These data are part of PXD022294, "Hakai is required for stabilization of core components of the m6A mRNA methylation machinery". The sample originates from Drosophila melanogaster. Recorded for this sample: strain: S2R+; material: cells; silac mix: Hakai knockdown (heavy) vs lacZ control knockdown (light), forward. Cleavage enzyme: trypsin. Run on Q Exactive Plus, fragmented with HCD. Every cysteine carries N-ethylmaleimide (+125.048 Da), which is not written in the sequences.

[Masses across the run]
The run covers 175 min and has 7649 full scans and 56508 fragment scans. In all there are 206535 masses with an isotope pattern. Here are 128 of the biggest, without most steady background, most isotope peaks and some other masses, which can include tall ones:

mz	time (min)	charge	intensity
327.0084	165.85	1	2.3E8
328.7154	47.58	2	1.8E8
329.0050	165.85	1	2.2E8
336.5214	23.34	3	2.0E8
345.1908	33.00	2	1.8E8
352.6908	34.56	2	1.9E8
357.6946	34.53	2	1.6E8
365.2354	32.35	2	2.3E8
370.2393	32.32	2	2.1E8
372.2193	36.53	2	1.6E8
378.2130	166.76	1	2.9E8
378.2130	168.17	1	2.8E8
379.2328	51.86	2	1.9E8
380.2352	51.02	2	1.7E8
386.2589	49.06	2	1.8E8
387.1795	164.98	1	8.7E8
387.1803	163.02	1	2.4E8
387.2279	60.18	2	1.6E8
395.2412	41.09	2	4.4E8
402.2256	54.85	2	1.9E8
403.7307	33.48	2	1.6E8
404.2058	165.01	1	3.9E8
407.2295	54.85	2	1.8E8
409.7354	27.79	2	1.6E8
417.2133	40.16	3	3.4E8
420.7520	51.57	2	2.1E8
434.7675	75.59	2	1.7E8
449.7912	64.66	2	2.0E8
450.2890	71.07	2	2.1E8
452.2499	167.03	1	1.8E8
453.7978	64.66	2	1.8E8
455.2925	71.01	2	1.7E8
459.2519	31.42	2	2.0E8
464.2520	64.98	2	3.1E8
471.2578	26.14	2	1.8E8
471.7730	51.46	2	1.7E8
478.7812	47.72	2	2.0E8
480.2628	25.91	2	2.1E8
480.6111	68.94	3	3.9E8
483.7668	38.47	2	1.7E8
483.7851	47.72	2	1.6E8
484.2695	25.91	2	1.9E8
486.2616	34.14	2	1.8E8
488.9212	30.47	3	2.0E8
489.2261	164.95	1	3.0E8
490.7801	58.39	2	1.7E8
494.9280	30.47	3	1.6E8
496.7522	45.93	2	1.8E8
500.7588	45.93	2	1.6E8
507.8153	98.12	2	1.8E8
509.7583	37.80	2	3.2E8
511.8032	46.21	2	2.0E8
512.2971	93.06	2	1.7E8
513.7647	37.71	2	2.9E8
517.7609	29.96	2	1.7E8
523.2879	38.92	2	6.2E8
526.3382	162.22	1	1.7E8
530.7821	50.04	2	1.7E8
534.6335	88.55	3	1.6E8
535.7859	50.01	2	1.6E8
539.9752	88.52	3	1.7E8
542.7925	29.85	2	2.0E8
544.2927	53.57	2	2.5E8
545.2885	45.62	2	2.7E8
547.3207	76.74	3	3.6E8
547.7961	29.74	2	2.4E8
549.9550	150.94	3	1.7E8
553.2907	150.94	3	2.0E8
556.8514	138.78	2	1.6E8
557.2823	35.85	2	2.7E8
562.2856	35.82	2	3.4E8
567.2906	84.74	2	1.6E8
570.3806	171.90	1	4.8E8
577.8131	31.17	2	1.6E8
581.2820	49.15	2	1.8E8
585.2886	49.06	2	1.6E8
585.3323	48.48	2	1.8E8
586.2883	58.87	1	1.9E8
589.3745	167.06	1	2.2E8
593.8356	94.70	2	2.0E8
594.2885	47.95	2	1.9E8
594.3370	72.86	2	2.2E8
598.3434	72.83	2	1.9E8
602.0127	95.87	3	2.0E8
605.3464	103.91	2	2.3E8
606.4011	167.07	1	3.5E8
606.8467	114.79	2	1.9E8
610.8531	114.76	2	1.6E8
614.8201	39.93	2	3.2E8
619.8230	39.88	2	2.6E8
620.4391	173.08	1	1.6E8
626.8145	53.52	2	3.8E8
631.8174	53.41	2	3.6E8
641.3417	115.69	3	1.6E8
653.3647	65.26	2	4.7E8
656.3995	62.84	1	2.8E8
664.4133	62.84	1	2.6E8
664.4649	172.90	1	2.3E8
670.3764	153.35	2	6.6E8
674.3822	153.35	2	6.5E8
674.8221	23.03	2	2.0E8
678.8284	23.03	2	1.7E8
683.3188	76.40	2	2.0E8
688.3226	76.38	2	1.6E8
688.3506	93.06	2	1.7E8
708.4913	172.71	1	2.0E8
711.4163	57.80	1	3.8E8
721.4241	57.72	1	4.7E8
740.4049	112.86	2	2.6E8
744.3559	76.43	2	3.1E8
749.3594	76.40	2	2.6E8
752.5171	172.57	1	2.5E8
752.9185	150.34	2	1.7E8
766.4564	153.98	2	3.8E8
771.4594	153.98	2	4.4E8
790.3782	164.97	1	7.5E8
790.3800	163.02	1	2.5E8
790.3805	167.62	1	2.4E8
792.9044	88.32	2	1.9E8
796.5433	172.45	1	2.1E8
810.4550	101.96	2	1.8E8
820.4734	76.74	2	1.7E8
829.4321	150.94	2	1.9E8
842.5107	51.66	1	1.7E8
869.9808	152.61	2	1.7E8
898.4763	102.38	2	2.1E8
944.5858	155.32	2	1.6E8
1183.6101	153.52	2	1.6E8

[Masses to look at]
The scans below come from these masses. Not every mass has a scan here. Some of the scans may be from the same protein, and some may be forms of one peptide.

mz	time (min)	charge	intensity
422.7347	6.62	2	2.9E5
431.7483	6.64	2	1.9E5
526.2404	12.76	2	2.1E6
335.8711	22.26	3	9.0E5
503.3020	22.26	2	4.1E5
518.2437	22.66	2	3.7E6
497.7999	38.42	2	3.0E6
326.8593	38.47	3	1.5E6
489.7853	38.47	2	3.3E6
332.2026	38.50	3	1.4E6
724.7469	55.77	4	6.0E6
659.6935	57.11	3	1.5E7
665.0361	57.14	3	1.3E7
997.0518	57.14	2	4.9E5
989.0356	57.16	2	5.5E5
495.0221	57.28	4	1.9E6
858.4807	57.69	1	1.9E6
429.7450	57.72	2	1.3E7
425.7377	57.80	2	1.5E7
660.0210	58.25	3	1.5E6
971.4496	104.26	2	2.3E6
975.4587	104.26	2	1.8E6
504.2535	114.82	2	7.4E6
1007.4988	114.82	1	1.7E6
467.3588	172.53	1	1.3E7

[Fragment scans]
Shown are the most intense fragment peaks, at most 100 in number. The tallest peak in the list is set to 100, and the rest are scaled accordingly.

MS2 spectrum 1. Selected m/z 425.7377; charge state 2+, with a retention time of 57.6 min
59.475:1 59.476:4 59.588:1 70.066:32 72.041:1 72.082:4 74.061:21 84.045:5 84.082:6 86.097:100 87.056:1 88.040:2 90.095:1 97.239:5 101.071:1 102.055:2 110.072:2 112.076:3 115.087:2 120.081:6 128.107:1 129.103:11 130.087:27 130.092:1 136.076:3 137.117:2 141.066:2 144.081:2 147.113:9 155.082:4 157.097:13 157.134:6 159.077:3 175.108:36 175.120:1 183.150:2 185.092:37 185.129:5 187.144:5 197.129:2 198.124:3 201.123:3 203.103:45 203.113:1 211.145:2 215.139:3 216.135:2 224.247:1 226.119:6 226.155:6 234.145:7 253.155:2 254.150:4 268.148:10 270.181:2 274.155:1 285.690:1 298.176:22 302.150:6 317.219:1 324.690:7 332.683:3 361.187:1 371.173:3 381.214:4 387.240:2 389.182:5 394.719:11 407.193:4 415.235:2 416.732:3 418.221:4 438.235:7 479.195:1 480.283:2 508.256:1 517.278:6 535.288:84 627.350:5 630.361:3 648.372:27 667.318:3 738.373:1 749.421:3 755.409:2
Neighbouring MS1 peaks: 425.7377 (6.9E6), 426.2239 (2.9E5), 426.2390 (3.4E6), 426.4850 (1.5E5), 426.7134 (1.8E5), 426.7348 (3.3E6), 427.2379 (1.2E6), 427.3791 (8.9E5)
Interpreted peaks:
Imm-P: 70.07
a1: 74.06
Imm-K-NH3: 84.08
Imm-L/I: 86.10
Imm-F: 120.08
y1-H2O: 129.10
y1-NH3: 130.09
y1: 147.11
int. PG: 155.08
a2: 175.11
int. LP-CO: 183.15
b2-H2O: 185.09
int. TL-CO: 187.14
int. TL-H2O: 197.13
b2: 203.10
int. LP: 211.15
int. TL: 215.14
y2-H2O: 216.14
y2: 234.15
y5++: 268.15
b3-H2O: 298.18
int. PGF: 302.15
y6++: 324.69
y3: 381.21
int. PGFS: 389.18
int. LPGF: 415.24
prec-H2O++: 416.73
y4: 438.24
y5-H2O: 517.28
y5: 535.29
y6-H2O: 630.36
y6: 648.37
y7: 749.42
Best match: TTLPGFSK
Confidence: 0.99
Source protein: Sorting nexin 6, isoform B (Snx6, M9NDI3)

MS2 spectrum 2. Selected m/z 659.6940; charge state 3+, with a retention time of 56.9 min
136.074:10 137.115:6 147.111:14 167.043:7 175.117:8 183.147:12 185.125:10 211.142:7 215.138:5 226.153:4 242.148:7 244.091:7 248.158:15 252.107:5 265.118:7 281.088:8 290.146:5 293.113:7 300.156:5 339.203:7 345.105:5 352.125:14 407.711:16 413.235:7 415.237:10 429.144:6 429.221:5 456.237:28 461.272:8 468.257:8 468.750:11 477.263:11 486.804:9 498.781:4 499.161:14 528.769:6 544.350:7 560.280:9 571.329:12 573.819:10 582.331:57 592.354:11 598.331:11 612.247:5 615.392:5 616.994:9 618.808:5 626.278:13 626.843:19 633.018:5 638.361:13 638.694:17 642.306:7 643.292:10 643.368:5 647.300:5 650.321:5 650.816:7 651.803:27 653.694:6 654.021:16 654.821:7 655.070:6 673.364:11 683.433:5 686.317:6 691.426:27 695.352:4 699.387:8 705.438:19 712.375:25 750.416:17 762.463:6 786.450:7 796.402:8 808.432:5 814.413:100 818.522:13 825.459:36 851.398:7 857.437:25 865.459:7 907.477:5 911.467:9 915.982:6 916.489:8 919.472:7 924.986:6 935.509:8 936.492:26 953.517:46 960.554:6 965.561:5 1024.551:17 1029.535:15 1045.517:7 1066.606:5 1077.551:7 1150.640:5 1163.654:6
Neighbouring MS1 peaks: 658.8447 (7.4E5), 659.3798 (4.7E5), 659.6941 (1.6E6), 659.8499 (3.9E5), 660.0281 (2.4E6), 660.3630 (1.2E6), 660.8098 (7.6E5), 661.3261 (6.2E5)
Interpreted peaks:
y1: 147.11
b2: 226.15
y2: 248.16
int. NH: 252.11
int. PIQ: 339.20
b7++: 407.71
y7++: 413.24
b8++: 456.24
y4: 461.27
y8-H2O++: 468.26
y8-NH3++: 468.75
y8++: 477.26
b5: 571.33
y10-NH3++: 573.82
y10++: 582.33
y5: 598.33
y16+++: 616.99
prec-CH4SO+++: 638.36
prec-CH4SO+++ isotope: 638.69
prec-H2O+++: 653.69
prec-NH3+++: 654.02
int. PM[Oxidation]VVQD: 686.32
y6-NH3: 695.35
b6: 699.39
y6: 712.38
b7-CH4SO: 750.42
b7-H2O: 796.40
y7-NH3: 808.43
b7: 814.41
y7: 825.46
b15++: 865.46
b8: 911.47
b16++: 915.98
b16++ isotope: 916.49
y16++: 924.99
y8-H2O: 935.51
y8-NH3: 936.49
y8: 953.52
b9-CH4SO: 960.55
b9: 1024.55
y9: 1066.61
y10: 1163.65
Best match: KPM[Oxidation]VVQDPIQLNHNVTK
Confidence: 0.99
Source protein: Terminal uridylyltransferase Tailor (Tailor, Q9VI58)

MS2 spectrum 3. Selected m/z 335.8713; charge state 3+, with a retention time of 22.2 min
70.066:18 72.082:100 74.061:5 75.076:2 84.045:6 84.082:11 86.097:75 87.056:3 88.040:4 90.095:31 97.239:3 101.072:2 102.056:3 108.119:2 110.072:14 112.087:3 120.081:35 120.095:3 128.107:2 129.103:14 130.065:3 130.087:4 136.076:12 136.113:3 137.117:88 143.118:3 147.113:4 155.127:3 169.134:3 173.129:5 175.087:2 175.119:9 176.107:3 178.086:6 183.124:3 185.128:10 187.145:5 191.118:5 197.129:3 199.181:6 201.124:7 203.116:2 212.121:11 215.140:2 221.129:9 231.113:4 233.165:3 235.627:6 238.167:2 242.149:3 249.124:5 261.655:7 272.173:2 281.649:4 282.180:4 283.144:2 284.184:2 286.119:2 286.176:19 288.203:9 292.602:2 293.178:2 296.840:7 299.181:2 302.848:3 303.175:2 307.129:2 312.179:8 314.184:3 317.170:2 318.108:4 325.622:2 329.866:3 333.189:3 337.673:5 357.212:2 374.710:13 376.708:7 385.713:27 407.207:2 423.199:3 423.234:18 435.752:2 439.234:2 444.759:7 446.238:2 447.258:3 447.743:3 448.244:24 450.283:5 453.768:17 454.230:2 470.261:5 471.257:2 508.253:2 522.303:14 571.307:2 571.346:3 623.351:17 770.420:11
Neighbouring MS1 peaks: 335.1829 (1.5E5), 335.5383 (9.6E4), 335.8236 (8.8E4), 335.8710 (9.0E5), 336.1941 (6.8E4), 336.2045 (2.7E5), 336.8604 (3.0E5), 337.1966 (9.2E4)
Interpreted peaks:
Imm-V: 72.08
Imm-T: 74.06
Imm-H: 110.07
Imm-F: 120.08
b3-H2O++: 183.12
y1: 185.13
y3-H2O++: 203.12
y3++: 212.12
y4++: 261.66
y2: 286.18
y7+++: 302.85
y5-H2O++: 303.18
y5++: 312.18
prec-H2O+++: 329.87
y6-H2O++: 376.71
y6++: 385.71
y3: 423.23
int. TVHT: 439.23
y7-H2O++: 444.76
y7++: 453.77
y4: 522.30
y5: 623.35
y6: 770.42
Best match: VK[Label:13C(6)15N(2)]FTVHTR[Label:13C(6)15N(4)]
Confidence: 0.99
Source protein: Sorting nexin 6, isoform B (Snx6, M9NDI3)

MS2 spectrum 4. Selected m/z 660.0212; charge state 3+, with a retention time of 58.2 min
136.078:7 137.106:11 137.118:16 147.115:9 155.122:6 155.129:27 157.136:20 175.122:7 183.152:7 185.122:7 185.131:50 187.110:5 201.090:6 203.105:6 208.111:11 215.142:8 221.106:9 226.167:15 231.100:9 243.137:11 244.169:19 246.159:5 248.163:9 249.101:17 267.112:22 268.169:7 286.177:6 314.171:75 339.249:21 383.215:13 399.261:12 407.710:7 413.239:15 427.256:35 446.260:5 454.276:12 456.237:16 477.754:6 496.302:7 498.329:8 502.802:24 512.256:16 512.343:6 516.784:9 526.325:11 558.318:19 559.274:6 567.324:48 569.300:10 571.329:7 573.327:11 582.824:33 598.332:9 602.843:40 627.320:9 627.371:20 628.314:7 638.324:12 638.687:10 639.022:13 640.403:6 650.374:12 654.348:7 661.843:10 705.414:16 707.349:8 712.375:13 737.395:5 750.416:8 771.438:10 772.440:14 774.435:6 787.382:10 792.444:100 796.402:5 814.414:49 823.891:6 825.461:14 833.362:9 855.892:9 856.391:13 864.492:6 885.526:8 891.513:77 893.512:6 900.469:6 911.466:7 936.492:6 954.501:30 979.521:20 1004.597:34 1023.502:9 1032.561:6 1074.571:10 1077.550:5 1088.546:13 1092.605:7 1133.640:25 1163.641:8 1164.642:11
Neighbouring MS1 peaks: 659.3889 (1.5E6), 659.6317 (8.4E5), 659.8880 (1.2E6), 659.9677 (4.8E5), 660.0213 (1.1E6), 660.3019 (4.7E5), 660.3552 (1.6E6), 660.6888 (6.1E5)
Compared with scan 2, this peptide measures about 0.98 Da heavier. The peaks in common include scan 2's b7++, b8, b8++, y1, y2, y5, y6 and y7. Shifted by that mass, divided by the ion's charge: scan 2's y8 to 954.50, y8++ to 477.75, y10 to 1164.64, y10++ to 582.82.
Interpreted peaks:
y1: 147.12
y2: 248.16
b7++: 407.71
b8++: 456.24
y8++: 477.75
b5: 571.33
y10++: 582.82
y5: 598.33
prec-CH4SO+++: 638.69
prec-CH4SO+++ isotope: 639.02
prec-NH3+++: 654.35
y6: 712.38
b7-CH4SO: 750.42
b7-H2O: 796.40
b7: 814.41
y7: 825.46
b8: 911.47
y8-H2O: 936.49
y8: 954.50
y10: 1164.64
Best match: KPM[Oxidation]VVQDPIQ[Deamidated]LNHNVTK
Confidence: 0.99
Source protein: Terminal uridylyltransferase Tailor (Tailor, Q9VI58)

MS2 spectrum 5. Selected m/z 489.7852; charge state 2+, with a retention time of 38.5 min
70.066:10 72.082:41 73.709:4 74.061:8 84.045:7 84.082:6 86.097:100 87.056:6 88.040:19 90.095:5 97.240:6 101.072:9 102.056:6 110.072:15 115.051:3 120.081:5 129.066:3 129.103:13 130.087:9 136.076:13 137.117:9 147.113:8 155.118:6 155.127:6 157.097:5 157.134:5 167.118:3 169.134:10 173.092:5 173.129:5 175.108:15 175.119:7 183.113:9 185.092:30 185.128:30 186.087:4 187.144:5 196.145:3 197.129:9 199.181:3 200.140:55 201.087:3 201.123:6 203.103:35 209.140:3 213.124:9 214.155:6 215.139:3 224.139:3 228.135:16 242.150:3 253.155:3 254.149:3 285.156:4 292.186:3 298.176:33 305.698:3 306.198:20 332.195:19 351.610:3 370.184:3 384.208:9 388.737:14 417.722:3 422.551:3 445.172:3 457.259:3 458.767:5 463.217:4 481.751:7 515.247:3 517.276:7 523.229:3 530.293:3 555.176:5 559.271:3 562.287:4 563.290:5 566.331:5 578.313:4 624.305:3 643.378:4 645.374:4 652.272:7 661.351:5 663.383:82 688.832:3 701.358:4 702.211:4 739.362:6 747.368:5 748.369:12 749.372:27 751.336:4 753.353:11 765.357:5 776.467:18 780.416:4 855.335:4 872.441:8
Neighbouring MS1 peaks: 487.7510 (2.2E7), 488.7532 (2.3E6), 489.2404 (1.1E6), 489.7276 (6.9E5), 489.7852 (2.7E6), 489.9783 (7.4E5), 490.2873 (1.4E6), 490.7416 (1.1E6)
Against scan 1, the neutral mass is about 128.09 Da heavier. Recurring here: that scan's b2 and y1. Moved by the same mass, divided by the ion's charge: that scan's y4 to 566.33 (y5 here), y5 to 663.38 (y6 here), y5++ to 332.20 (y6++ here), y6 to 776.47 (y7 here), y6++ to 388.74 (y7++ here).
Interpreted peaks:
Imm-P: 70.07
a1: 74.06
Imm-K-NH3: 84.08
Imm-L/I: 86.10
Imm-F: 120.08
y1-H2O: 129.10
y1-NH3: 130.09
y1: 147.11
a2: 175.11
b2-H2O: 185.09
b2: 203.10
b3-H2O: 298.18
y6++: 332.20
y7++: 388.74
int. PGFSK: 517.28
y5: 566.33
y6-H2O: 645.37
y6: 663.38
y7: 776.47
Best match: TTLPGFSKK
Confidence: 0.98
Source protein: Sorting nexin 6, isoform B (Snx6, M9NDI3)

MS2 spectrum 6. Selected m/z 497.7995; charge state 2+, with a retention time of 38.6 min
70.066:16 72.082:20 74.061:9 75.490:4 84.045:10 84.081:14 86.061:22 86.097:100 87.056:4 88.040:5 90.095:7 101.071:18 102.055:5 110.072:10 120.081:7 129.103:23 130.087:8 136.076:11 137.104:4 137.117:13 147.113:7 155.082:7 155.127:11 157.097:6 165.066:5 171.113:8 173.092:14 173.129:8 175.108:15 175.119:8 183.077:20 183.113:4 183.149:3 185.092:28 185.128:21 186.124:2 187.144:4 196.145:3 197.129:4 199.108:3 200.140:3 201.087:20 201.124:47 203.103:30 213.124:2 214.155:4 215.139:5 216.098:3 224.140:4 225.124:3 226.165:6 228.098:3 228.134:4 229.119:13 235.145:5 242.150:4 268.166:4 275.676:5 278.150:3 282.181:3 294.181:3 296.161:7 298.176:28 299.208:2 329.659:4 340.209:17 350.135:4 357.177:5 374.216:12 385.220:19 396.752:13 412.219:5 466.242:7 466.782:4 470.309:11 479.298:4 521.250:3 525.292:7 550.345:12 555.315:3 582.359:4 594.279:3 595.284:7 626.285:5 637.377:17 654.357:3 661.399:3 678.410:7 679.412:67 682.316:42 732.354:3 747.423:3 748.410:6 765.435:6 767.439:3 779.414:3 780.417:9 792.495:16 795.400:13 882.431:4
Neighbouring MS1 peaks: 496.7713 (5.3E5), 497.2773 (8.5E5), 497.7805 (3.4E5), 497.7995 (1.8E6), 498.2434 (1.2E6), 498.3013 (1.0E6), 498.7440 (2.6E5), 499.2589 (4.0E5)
Against scan 5, this peptide measures about 16.03 Da heavier. The peaks in common include that scan's b2. Shifted by that mass, divided by the ion's charge: that scan's y5 to 582.36, y6 to 679.41, y6++ to 340.21, y7 to 792.50, y7++ to 396.75.
Interpreted peaks:
Imm-P: 70.07
a1: 74.06
Imm-L/I: 86.10
Imm-F: 120.08
y1-H2O: 137.12
y1: 155.13
a2: 175.11
b2-H2O: 185.09
b2: 203.10
int. LPG: 268.17
b3-H2O: 298.18
y6++: 340.21
y7++: 396.75
int. PGFSK[Label:13C(6)15N(2)]: 525.29
y5: 582.36
y6-H2O: 661.40
y6: 679.41
y7: 792.50
Best match: TTLPGFSK[Label:13C(6)15N(2)]K[Label:13C(6)15N(2)]
Confidence: 0.98
Source protein: Sorting nexin 6, isoform B (Snx6, M9NDI3)

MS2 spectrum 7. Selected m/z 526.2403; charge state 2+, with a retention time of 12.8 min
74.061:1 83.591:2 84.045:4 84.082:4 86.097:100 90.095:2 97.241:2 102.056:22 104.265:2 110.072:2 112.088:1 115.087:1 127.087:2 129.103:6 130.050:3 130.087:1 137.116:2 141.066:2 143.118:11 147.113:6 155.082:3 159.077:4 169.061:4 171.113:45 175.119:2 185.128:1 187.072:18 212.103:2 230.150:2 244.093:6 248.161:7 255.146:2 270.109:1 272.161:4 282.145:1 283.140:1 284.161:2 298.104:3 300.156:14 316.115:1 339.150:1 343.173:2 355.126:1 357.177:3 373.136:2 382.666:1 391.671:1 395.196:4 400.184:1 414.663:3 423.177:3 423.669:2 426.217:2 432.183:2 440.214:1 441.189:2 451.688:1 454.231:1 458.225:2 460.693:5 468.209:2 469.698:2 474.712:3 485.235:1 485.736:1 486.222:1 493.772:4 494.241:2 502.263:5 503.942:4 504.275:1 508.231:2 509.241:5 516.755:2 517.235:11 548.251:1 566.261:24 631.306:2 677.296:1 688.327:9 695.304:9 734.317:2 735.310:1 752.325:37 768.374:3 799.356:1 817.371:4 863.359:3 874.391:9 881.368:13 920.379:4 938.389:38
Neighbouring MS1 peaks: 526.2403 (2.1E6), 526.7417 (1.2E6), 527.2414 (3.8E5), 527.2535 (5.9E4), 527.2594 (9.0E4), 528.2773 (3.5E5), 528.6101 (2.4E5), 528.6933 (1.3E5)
Interpreted peaks:
Imm-T: 74.06
Imm-E-H2O: 84.05
Imm-K-NH3: 84.08
Imm-L/I: 86.10
Imm-E: 102.06
y1-H2O: 129.10
y1-NH3: 130.09
a2: 143.12
y1: 147.11
int. GE-CO: 159.08
int. GE-H2O: 169.06
b2: 171.11
int. GE: 187.07
y2-H2O: 230.15
int. GEG: 244.09
y2: 248.16
a3: 272.16
b3-H2O: 282.15
int. EGE-H2O: 298.10
b3: 300.16
int. EGE: 316.12
y6-H2O++: 339.15
b4: 357.18
int. GEGE: 373.14
y3: 395.20
y8-H2O++: 432.18
y8++: 441.19
a5: 458.23
y9-H2O++: 460.69
b5-H2O: 468.21
y9++: 469.70
b5: 486.22
prec-CH4SO++: 494.24
y5-CH4SO: 502.26
y4: 509.24
prec-H2O++: 517.24
y5-H2O: 548.25
y5: 566.26
y6-CH4SO: 631.31
y6-H2O: 677.30
y7-CH4SO: 688.33
y6: 695.30
y7-H2O: 734.32
y7: 752.33
y8-CH4SO: 817.37
y8-H2O: 863.36
y9-CH4SO: 874.39
y8: 881.37
y9-H2O: 920.38
y9: 938.39
Best match: LGEGEGNM[Oxidation]TK
Confidence: 0.99
Source protein: Sorting nexin 6, isoform B (Snx6, M9NDI3)

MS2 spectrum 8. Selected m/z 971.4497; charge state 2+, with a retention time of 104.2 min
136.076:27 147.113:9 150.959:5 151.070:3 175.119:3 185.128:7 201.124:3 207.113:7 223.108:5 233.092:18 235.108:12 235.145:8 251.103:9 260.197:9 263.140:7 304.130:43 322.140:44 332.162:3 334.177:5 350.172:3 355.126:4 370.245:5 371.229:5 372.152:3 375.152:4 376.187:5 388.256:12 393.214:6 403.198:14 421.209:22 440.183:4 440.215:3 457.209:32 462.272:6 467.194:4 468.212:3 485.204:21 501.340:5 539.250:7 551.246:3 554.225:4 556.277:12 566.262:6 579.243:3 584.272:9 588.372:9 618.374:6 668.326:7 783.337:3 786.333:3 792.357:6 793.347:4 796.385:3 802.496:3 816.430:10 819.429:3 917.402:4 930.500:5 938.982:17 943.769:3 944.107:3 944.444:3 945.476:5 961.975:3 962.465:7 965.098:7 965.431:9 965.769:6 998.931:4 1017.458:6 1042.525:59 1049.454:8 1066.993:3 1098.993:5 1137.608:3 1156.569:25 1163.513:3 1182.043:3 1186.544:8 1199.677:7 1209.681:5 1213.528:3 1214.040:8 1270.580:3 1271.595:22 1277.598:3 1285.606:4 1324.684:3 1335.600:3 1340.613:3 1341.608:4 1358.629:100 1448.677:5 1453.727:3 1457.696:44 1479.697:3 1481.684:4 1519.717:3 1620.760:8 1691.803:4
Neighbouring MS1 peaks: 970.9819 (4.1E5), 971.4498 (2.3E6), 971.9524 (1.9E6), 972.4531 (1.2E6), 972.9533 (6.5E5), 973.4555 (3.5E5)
Interpreted peaks:
Imm-Y: 136.08
y1: 147.11
int. SI: 201.12
int. AY-CO: 207.11
a2: 223.11
b2-H2O: 233.09
int. AY: 235.11
int. YV-CO: 235.15
b2: 251.10
y2: 260.20
int. YV: 263.14
b3-H2O: 304.13
b3: 322.14
int. YVS-H2O: 332.16
int. AYV: 334.18
int. YVS: 350.17
y3-H2O: 370.25
y3-NH3: 371.23
y3: 388.26
int. SAYV: 421.21
a4: 457.21
b4-H2O: 467.19
b4: 485.20
y4: 501.34
a5: 556.28
b5-H2O: 566.26
b5: 584.27
y5: 588.37
int. PECSIQ: 783.34
b7: 786.33
y6: 816.43
y7: 945.48
y8: 1042.53
y9: 1156.57
y10: 1271.60
y11-H2O: 1340.61
y11-NH3: 1341.61
y11: 1358.63
y12: 1457.70
y13: 1620.76
y14: 1691.80
Best match: YSAYVSDNPECSIQLK
Confidence: 0.99
Source protein: Terminal uridylyltransferase Tailor (Tailor, Q9VI58)

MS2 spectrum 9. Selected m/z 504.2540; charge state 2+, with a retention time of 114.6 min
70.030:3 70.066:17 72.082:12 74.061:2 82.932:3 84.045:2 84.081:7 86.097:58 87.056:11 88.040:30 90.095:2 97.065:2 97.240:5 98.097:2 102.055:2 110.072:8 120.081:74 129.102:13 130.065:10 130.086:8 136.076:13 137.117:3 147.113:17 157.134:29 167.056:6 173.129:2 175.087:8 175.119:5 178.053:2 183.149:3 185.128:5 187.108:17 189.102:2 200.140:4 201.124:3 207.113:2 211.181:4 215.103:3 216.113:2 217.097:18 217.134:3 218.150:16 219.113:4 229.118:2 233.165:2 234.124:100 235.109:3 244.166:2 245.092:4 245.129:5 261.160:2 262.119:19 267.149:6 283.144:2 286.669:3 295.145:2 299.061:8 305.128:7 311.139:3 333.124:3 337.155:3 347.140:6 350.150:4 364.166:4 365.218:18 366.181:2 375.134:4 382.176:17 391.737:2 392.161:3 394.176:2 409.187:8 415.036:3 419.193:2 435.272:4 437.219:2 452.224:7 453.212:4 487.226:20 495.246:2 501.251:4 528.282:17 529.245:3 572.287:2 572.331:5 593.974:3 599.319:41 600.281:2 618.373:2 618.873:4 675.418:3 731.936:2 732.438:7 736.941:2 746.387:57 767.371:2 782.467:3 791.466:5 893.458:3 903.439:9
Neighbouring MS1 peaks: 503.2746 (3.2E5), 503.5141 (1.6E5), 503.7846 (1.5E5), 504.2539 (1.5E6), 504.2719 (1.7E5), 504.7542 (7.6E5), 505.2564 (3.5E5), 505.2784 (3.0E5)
Interpreted peaks:
Imm-K-NH3: 84.08
a1: 87.06
Imm-F: 120.08
y1-H2O: 129.10
y1-NH3: 130.09
Imm-Y: 136.08
y1: 147.11
y2-H2O: 200.14
y2-NH3: 201.12
int. AY-CO: 207.11
y2: 218.15
int. FA: 219.11
a2: 234.12
int. AY: 235.11
b2-NH3: 245.09
b2: 262.12
int. FF-CO: 267.15
int. YF-CO: 283.14
int. FF: 295.15
int. YF: 311.14
y3: 365.22
int. FFA: 366.18
int. FAY: 382.18
b3-NH3: 392.16
b3: 409.19
int. AYFA: 453.21
prec-H2O++: 495.25
y4: 528.28
int. FFAY: 529.25
y5: 599.32
y6: 746.39
y7: 893.46
Best match: NFFAYFAK
Confidence: 0.99
Source protein: Terminal uridylyltransferase Tailor (Tailor, Q9VI58)

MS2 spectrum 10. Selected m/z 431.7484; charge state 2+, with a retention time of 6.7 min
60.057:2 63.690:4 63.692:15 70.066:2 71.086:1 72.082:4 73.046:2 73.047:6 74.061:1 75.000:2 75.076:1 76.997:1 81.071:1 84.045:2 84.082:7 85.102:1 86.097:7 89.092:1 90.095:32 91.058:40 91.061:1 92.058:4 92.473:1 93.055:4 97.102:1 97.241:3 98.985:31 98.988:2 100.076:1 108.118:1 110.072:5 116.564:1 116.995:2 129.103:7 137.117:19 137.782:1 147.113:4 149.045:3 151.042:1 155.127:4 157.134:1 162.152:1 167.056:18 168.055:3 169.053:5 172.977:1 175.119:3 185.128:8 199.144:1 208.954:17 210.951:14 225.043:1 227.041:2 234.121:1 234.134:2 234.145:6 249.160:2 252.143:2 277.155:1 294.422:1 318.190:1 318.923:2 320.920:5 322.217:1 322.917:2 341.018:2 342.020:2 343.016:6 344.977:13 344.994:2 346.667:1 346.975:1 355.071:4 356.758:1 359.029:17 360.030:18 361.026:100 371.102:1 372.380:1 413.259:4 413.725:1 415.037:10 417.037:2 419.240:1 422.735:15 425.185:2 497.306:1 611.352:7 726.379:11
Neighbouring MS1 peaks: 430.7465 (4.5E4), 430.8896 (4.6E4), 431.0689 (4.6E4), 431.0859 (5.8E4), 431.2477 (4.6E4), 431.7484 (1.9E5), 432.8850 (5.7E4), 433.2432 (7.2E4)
Interpreted peaks:
Imm-V: 72.08
y1: 185.13
b2-H2O: 234.13
y4++: 249.16
b2: 252.14
y4: 497.31
y5: 611.35
y6: 726.38
Best match: K[Label:13C(6)15N(2)]DNNVVR[Label:13C(6)15N(4)]
Confidence: 0.35
Source protein: Sorting nexin 6, isoform B (Snx6, M9NDI3), if the peptide is right

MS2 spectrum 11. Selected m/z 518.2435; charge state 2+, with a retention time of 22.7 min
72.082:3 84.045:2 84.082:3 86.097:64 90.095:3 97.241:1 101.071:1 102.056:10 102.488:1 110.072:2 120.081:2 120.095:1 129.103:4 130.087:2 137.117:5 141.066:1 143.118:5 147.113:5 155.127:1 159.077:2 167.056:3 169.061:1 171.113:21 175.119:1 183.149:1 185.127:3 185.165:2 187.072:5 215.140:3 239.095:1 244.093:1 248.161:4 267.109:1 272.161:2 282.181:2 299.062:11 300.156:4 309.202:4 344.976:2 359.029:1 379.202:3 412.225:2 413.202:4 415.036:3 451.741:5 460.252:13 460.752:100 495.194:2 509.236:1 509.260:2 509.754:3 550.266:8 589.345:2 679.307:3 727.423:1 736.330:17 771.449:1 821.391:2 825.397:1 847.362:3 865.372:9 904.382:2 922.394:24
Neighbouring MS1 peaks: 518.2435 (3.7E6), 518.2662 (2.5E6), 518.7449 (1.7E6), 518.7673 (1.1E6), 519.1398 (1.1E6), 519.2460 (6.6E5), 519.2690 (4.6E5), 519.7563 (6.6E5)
Compared with scan 7, the neutral mass is about 15.99 Da lighter. Shared peaks include that scan's b2, b3, y1 and y2. Moved by the same mass: that scan's y3 to 379.20, y5 to 550.27, y6 to 679.31, y7 to 736.33, y8 to 865.37.
Interpreted peaks:
Imm-E-H2O: 84.05
Imm-K-NH3: 84.08
Imm-L/I: 86.10
Imm-E: 102.06
y1-H2O: 129.10
y1-NH3: 130.09
a2: 143.12
y1: 147.11
int. GE-CO: 159.08
int. GE-H2O: 169.06
b2: 171.11
int. GE: 187.07
int. GEG: 244.09
y2: 248.16
a3: 272.16
b3: 300.16
y3: 379.20
prec-H2O++: 509.24
y5: 550.27
y6: 679.31
y7: 736.33
y8-H2O: 847.36
y8: 865.37
y9-H2O: 904.38
y9: 922.39
Best match: LGEGEGNMTK
Confidence: 0.99
Source protein: Sorting nexin 6, isoform B (Snx6, M9NDI3)

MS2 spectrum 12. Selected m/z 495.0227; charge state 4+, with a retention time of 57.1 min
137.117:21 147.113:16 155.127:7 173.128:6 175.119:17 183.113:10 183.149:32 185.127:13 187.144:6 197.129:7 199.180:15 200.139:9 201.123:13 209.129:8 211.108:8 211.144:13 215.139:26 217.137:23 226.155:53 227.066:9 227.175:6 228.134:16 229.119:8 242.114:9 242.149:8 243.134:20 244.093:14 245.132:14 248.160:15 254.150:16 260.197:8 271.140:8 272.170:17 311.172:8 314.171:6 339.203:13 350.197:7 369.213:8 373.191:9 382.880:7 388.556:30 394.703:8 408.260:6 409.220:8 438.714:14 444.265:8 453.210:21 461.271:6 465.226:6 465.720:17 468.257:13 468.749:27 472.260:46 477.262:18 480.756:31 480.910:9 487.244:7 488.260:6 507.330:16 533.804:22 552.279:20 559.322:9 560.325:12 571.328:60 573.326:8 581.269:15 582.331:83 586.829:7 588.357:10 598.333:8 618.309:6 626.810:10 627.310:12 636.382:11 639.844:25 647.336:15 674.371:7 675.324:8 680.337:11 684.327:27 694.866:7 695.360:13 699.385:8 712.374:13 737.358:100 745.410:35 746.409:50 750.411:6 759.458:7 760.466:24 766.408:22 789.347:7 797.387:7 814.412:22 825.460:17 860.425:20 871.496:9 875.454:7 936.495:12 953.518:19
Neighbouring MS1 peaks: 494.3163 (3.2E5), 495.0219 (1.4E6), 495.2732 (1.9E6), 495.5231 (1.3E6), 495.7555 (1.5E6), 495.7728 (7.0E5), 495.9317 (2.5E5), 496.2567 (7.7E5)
Same neutral mass as scan 2, in a different charge state and at about the same time. Shared peaks include scan 2's y2, y4, y5, y6, y7, y8, y8++ and y10++.
Interpreted peaks:
y1: 147.11
b2-NH3: 209.13
b2: 226.16
y2: 248.16
int. PIQ: 339.20
b6++: 350.20
b3: 373.19
y10+++: 388.56
b4-CH4SO: 408.26
a4: 444.27
y4: 461.27
y8-H2O++: 468.26
y8-NH3++: 468.75
b4: 472.26
y8++: 477.26
b5-CH4SO: 507.33
y9++: 533.80
b5: 571.33
y10-H2O++: 573.33
y10++: 582.33
y5: 598.33
y11++: 639.84
y12-H2O++: 694.87
b6: 699.39
y6: 712.37
b7-CH4SO: 750.41
b7-NH3: 797.39
b7: 814.41
y7: 825.46
y8-NH3: 936.50
y8: 953.52
Best match: KPM[Oxidation]VVQDPIQLNHNVTK
Confidence: 0.99
Source protein: Terminal uridylyltransferase Tailor (Tailor, Q9VI58)

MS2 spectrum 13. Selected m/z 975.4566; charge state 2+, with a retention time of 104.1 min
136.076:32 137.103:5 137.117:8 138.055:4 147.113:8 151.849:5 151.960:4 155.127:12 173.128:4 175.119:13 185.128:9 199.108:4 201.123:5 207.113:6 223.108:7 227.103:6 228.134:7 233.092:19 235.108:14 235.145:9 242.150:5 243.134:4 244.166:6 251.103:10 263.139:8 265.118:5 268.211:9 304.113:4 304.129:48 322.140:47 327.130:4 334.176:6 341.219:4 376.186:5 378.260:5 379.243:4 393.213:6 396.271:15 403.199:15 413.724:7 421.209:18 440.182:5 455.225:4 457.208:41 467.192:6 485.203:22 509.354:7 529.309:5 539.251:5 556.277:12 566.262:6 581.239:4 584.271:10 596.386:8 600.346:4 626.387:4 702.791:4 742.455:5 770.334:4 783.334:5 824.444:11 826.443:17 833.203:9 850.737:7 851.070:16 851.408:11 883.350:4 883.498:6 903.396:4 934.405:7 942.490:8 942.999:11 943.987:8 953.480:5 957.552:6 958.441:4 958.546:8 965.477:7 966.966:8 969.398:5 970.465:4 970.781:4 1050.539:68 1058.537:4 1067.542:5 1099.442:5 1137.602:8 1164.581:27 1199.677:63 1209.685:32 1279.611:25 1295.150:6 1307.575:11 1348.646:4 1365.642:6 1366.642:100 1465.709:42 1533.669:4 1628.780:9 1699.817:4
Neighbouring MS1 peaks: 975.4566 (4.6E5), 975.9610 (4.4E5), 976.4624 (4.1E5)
Against scan 8, this peptide measures about 8.01 Da heavier. The peaks in common include that scan's b2, b3, b4 and b5. Shifted by that mass: scan 8's y1 to 155.13, y2 to 268.21, y3 to 396.27, y4 to 509.35, y5 to 596.39.
Interpreted peaks:
Imm-Y: 136.08
y1-H2O: 137.12
y1: 155.13
int. SI-CO: 173.13
int. PE-CO: 199.11
int. SI: 201.12
int. AY-CO: 207.11
a2: 223.11
int. PE: 227.10
b2-H2O: 233.09
int. AY: 235.11
int. YV-CO: 235.15
int. IQ: 242.15
b2: 251.10
int. YV: 263.14
y2: 268.21
b3-H2O: 304.13
b3: 322.14
int. DNP: 327.13
int. AYV: 334.18
y3-H2O: 378.26
y3-NH3: 379.24
y3: 396.27
int. SAYV: 421.21
a4: 457.21
b4-H2O: 467.19
b4: 485.20
y4: 509.35
a5: 556.28
b5-H2O: 566.26
b5: 584.27
y5: 596.39
int. PECSIQ: 783.33
y6: 824.44
b8-NH3: 883.35
y7: 953.48
y8: 1050.54
y9: 1164.58
y10: 1279.61
y11: 1366.64
y12: 1465.71
y13: 1628.78
y14: 1699.82
Best match: YSAYVSDNPECSIQLK[Label:13C(6)15N(2)]
Confidence: 0.99
Source protein: Terminal uridylyltransferase Tailor (Tailor, Q9VI58)

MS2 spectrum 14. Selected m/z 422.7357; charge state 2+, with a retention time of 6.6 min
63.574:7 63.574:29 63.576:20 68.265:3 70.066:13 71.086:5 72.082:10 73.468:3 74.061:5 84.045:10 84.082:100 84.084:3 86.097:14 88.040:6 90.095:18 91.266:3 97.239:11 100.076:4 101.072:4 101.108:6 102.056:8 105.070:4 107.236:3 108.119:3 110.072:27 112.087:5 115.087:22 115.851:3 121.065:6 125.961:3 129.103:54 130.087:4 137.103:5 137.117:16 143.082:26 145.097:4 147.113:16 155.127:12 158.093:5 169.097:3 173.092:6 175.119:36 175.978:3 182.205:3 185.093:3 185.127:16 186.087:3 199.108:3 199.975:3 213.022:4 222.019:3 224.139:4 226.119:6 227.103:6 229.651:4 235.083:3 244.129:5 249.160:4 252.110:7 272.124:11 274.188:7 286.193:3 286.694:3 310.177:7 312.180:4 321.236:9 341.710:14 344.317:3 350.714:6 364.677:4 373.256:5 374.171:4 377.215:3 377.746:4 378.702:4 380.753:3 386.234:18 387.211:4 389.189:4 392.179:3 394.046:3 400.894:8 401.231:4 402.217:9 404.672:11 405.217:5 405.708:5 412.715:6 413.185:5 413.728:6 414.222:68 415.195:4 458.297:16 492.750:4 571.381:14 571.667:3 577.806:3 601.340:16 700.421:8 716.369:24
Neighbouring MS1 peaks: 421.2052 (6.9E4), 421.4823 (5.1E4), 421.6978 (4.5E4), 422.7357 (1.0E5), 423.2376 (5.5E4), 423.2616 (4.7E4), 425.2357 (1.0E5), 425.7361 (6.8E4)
Interpreted peaks:
Imm-V: 72.08
Imm-K-NH3: 84.08
Imm-D: 88.04
a1: 101.11
Imm-R-NH3: 112.09
y1-NH3: 158.09
y1: 175.12
b2-H2O: 226.12
b2-NH3: 227.10
b2: 244.13
y2: 274.19
y3: 373.26
prec-H2O++: 413.73
prec-NH3++: 414.22
y5: 601.34
y6: 716.37
Best match: KDNNVVR
Confidence: 0.80
Source protein: Sorting nexin 6, isoform B (Snx6, M9NDI3), if the peptide is right

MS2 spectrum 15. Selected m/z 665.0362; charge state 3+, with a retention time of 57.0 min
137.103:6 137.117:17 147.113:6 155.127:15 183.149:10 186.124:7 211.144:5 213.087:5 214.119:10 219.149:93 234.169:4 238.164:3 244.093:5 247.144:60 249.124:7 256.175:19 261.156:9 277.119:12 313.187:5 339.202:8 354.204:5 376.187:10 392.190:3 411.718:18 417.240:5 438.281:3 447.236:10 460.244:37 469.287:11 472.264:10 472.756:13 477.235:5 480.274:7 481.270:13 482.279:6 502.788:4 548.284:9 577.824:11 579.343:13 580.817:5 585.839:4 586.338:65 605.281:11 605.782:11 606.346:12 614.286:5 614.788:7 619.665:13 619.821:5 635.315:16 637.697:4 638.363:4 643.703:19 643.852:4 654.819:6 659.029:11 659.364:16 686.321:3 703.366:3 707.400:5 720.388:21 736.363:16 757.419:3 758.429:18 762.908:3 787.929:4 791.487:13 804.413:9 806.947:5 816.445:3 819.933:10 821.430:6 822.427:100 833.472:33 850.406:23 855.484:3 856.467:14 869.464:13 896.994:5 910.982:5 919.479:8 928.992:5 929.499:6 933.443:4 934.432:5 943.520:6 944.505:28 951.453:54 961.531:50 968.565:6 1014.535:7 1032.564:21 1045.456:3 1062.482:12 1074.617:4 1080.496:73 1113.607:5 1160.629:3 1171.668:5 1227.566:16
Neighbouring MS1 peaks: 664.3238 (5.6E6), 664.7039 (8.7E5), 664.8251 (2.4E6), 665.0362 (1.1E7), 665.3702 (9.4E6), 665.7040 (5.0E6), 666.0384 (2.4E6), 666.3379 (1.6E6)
Interpreted peaks:
y1-H2O: 137.12
y1: 155.13
int. PI-CO: 183.15
int. NV-CO: 186.12
int. PI: 211.14
int. DP: 213.09
int. NV: 214.12
b2: 234.17
y2-H2O: 238.16
int. QD: 244.09
y2: 256.18
int. PIQ: 339.20
b6++: 354.20
b7++: 411.72
y7++: 417.24
b8++: 460.24
y4: 469.29
y8-H2O++: 472.26
y8-NH3++: 472.76
b4: 480.27
y8++: 481.27
y10-NH3++: 577.82
b5: 579.34
b10++: 580.82
y10++: 586.34
y5: 606.35
y16+++: 619.67
prec-CH4SO+++: 643.70
y11++: 643.85
prec-H2O+++: 659.03
prec-NH3+++: 659.36
int. PM[Oxidation]VVQD: 686.32
y6-NH3: 703.37
b6: 707.40
y6: 720.39
y13++: 757.42
b7-CH4SO: 758.43
b13++: 762.91
b7-H2O: 804.41
y14++: 806.95
y7-NH3: 816.45
b14++: 819.93
b7: 822.43
y7: 833.47
b8-CH4SO: 855.48
b15++: 869.46
y16-CH4SO++: 896.99
b16-H2O++: 910.98
b8: 919.48
y16++: 928.99
y16++ isotope: 929.50
y8-H2O: 943.52
y8-NH3: 944.51
y8: 961.53
b9-CH4SO: 968.57
b9: 1032.56
y9: 1074.62
b10: 1160.63
y10: 1171.67
Best match: K[Label:13C(6)15N(2)]PM[Oxidation]VVQDPIQLNHNVTK[Label:13C(6)15N(2)]
Confidence: 0.99
Source protein: Terminal uridylyltransferase Tailor (Tailor, Q9VI58)

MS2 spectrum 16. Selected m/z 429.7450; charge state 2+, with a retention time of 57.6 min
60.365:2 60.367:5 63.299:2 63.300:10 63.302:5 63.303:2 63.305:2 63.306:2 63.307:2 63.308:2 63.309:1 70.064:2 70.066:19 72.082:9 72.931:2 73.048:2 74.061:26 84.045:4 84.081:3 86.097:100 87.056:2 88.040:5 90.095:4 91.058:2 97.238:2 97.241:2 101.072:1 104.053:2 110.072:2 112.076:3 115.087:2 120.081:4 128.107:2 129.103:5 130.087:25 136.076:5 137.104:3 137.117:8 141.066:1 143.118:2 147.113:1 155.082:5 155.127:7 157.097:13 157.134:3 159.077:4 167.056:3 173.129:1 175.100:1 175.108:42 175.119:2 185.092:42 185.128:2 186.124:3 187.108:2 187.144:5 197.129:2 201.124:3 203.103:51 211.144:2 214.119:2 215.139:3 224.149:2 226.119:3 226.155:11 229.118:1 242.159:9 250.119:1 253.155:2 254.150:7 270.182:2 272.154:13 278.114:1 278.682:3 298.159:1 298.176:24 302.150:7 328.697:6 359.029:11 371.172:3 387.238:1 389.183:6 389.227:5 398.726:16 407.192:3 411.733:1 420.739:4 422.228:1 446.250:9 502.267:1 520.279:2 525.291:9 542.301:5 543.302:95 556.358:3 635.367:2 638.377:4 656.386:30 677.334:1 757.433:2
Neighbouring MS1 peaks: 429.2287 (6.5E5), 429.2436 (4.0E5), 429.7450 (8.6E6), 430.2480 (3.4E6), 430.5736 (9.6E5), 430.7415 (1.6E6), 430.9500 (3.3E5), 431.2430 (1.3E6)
Compared with scan 1, the neutral mass is about 8.01 Da heavier. The peaks in common include scan 1's b2. Moved by the same mass: that scan's y1 to 155.13, y2 to 242.16, y3 to 389.23, y4 to 446.25, y5 to 543.30.
Interpreted peaks:
Imm-P: 70.07
a1: 74.06
Imm-L/I: 86.10
Imm-F: 120.08
y1-H2O: 137.12
int. PG: 155.08
y1: 155.13
a2: 175.11
b2-H2O: 185.09
int. TL-CO: 187.14
int. TL-H2O: 197.13
b2: 203.10
int. LP: 211.14
int. TL: 215.14
y2-H2O: 224.15
y2: 242.16
y5++: 272.15
b3-H2O: 298.18
int. PGF: 302.15
y6++: 328.70
int. PGFS: 389.18
y3: 389.23
prec-H2O++: 420.74
y4: 446.25
y5-H2O: 525.29
y5: 543.30
y6-H2O: 638.38
y6: 656.39
y7: 757.43
Best match: TTLPGFSK[Label:13C(6)15N(2)]
Confidence: 0.99
Source protein: Sorting nexin 6, isoform B (Snx6, M9NDI3)

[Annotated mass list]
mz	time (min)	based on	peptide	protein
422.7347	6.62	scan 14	KDNNVVR (uncertain)	Snx6, if the peptide is right
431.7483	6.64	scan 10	K[Label:13C(6)15N(2)]DNNVVR[Label:13C(6)15N(4)] (only a guess)	Snx6, if the peptide is right
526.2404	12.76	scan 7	LGEGEGNM[Oxidation]TK	Snx6
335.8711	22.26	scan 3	VK[Label:13C(6)15N(2)]FTVHTR[Label:13C(6)15N(4)]	Snx6
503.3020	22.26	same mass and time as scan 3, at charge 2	VK[Label:13C(6)15N(2)]FTVHTR[Label:13C(6)15N(4)]	Snx6
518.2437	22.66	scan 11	LGEGEGNMTK	Snx6
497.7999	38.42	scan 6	TTLPGFSK[Label:13C(6)15N(2)]K[Label:13C(6)15N(2)]	Snx6
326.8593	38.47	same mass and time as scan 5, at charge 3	TTLPGFSKK	Snx6
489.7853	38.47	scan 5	TTLPGFSKK	Snx6
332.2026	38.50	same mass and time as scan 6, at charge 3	TTLPGFSK[Label:13C(6)15N(2)]K[Label:13C(6)15N(2)]	Snx6
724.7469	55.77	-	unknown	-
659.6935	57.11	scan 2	KPM[Oxidation]VVQDPIQLNHNVTK	Tailor
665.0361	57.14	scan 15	K[Label:13C(6)15N(2)]PM[Oxidation]VVQDPIQLNHNVTK[Label:13C(6)15N(2)]	Tailor
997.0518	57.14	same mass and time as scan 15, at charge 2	K[Label:13C(6)15N(2)]PM[Oxidation]VVQDPIQLNHNVTK[Label:13C(6)15N(2)]	Tailor
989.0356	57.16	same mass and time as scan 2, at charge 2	KPM[Oxidation]VVQDPIQLNHNVTK	Tailor
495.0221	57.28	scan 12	KPM[Oxidation]VVQDPIQLNHNVTK	Tailor
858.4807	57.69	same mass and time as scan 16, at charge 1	TTLPGFSK[Label:13C(6)15N(2)]	Snx6
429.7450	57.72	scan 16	TTLPGFSK[Label:13C(6)15N(2)]	Snx6
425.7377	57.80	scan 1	TTLPGFSK	Snx6
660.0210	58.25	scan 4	KPM[Oxidation]VVQDPIQ[Deamidated]LNHNVTK	Tailor
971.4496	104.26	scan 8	YSAYVSDNPECSIQLK	Tailor
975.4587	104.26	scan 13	YSAYVSDNPECSIQLK[Label:13C(6)15N(2)]	Tailor
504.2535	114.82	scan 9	NFFAYFAK	Tailor
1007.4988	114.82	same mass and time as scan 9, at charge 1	NFFAYFAK	Tailor
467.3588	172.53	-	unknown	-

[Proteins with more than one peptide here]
- Scans 1, 3, 5, 6, 7, 11 and 16: 4 peptides of Sorting nexin 6, isoform B (Snx6, M9NDI3). These scans cover residues 88-104 and 152-161 of its 455 residues. Scans 10 and 14 may belong here too.
- Scans 2, 4, 8, 9, 12, 13 and 15: 3 peptides of Terminal uridylyltransferase Tailor (Tailor, Q9VI58). These scans cover residues 457-464 and 494-526 of its 560 residues.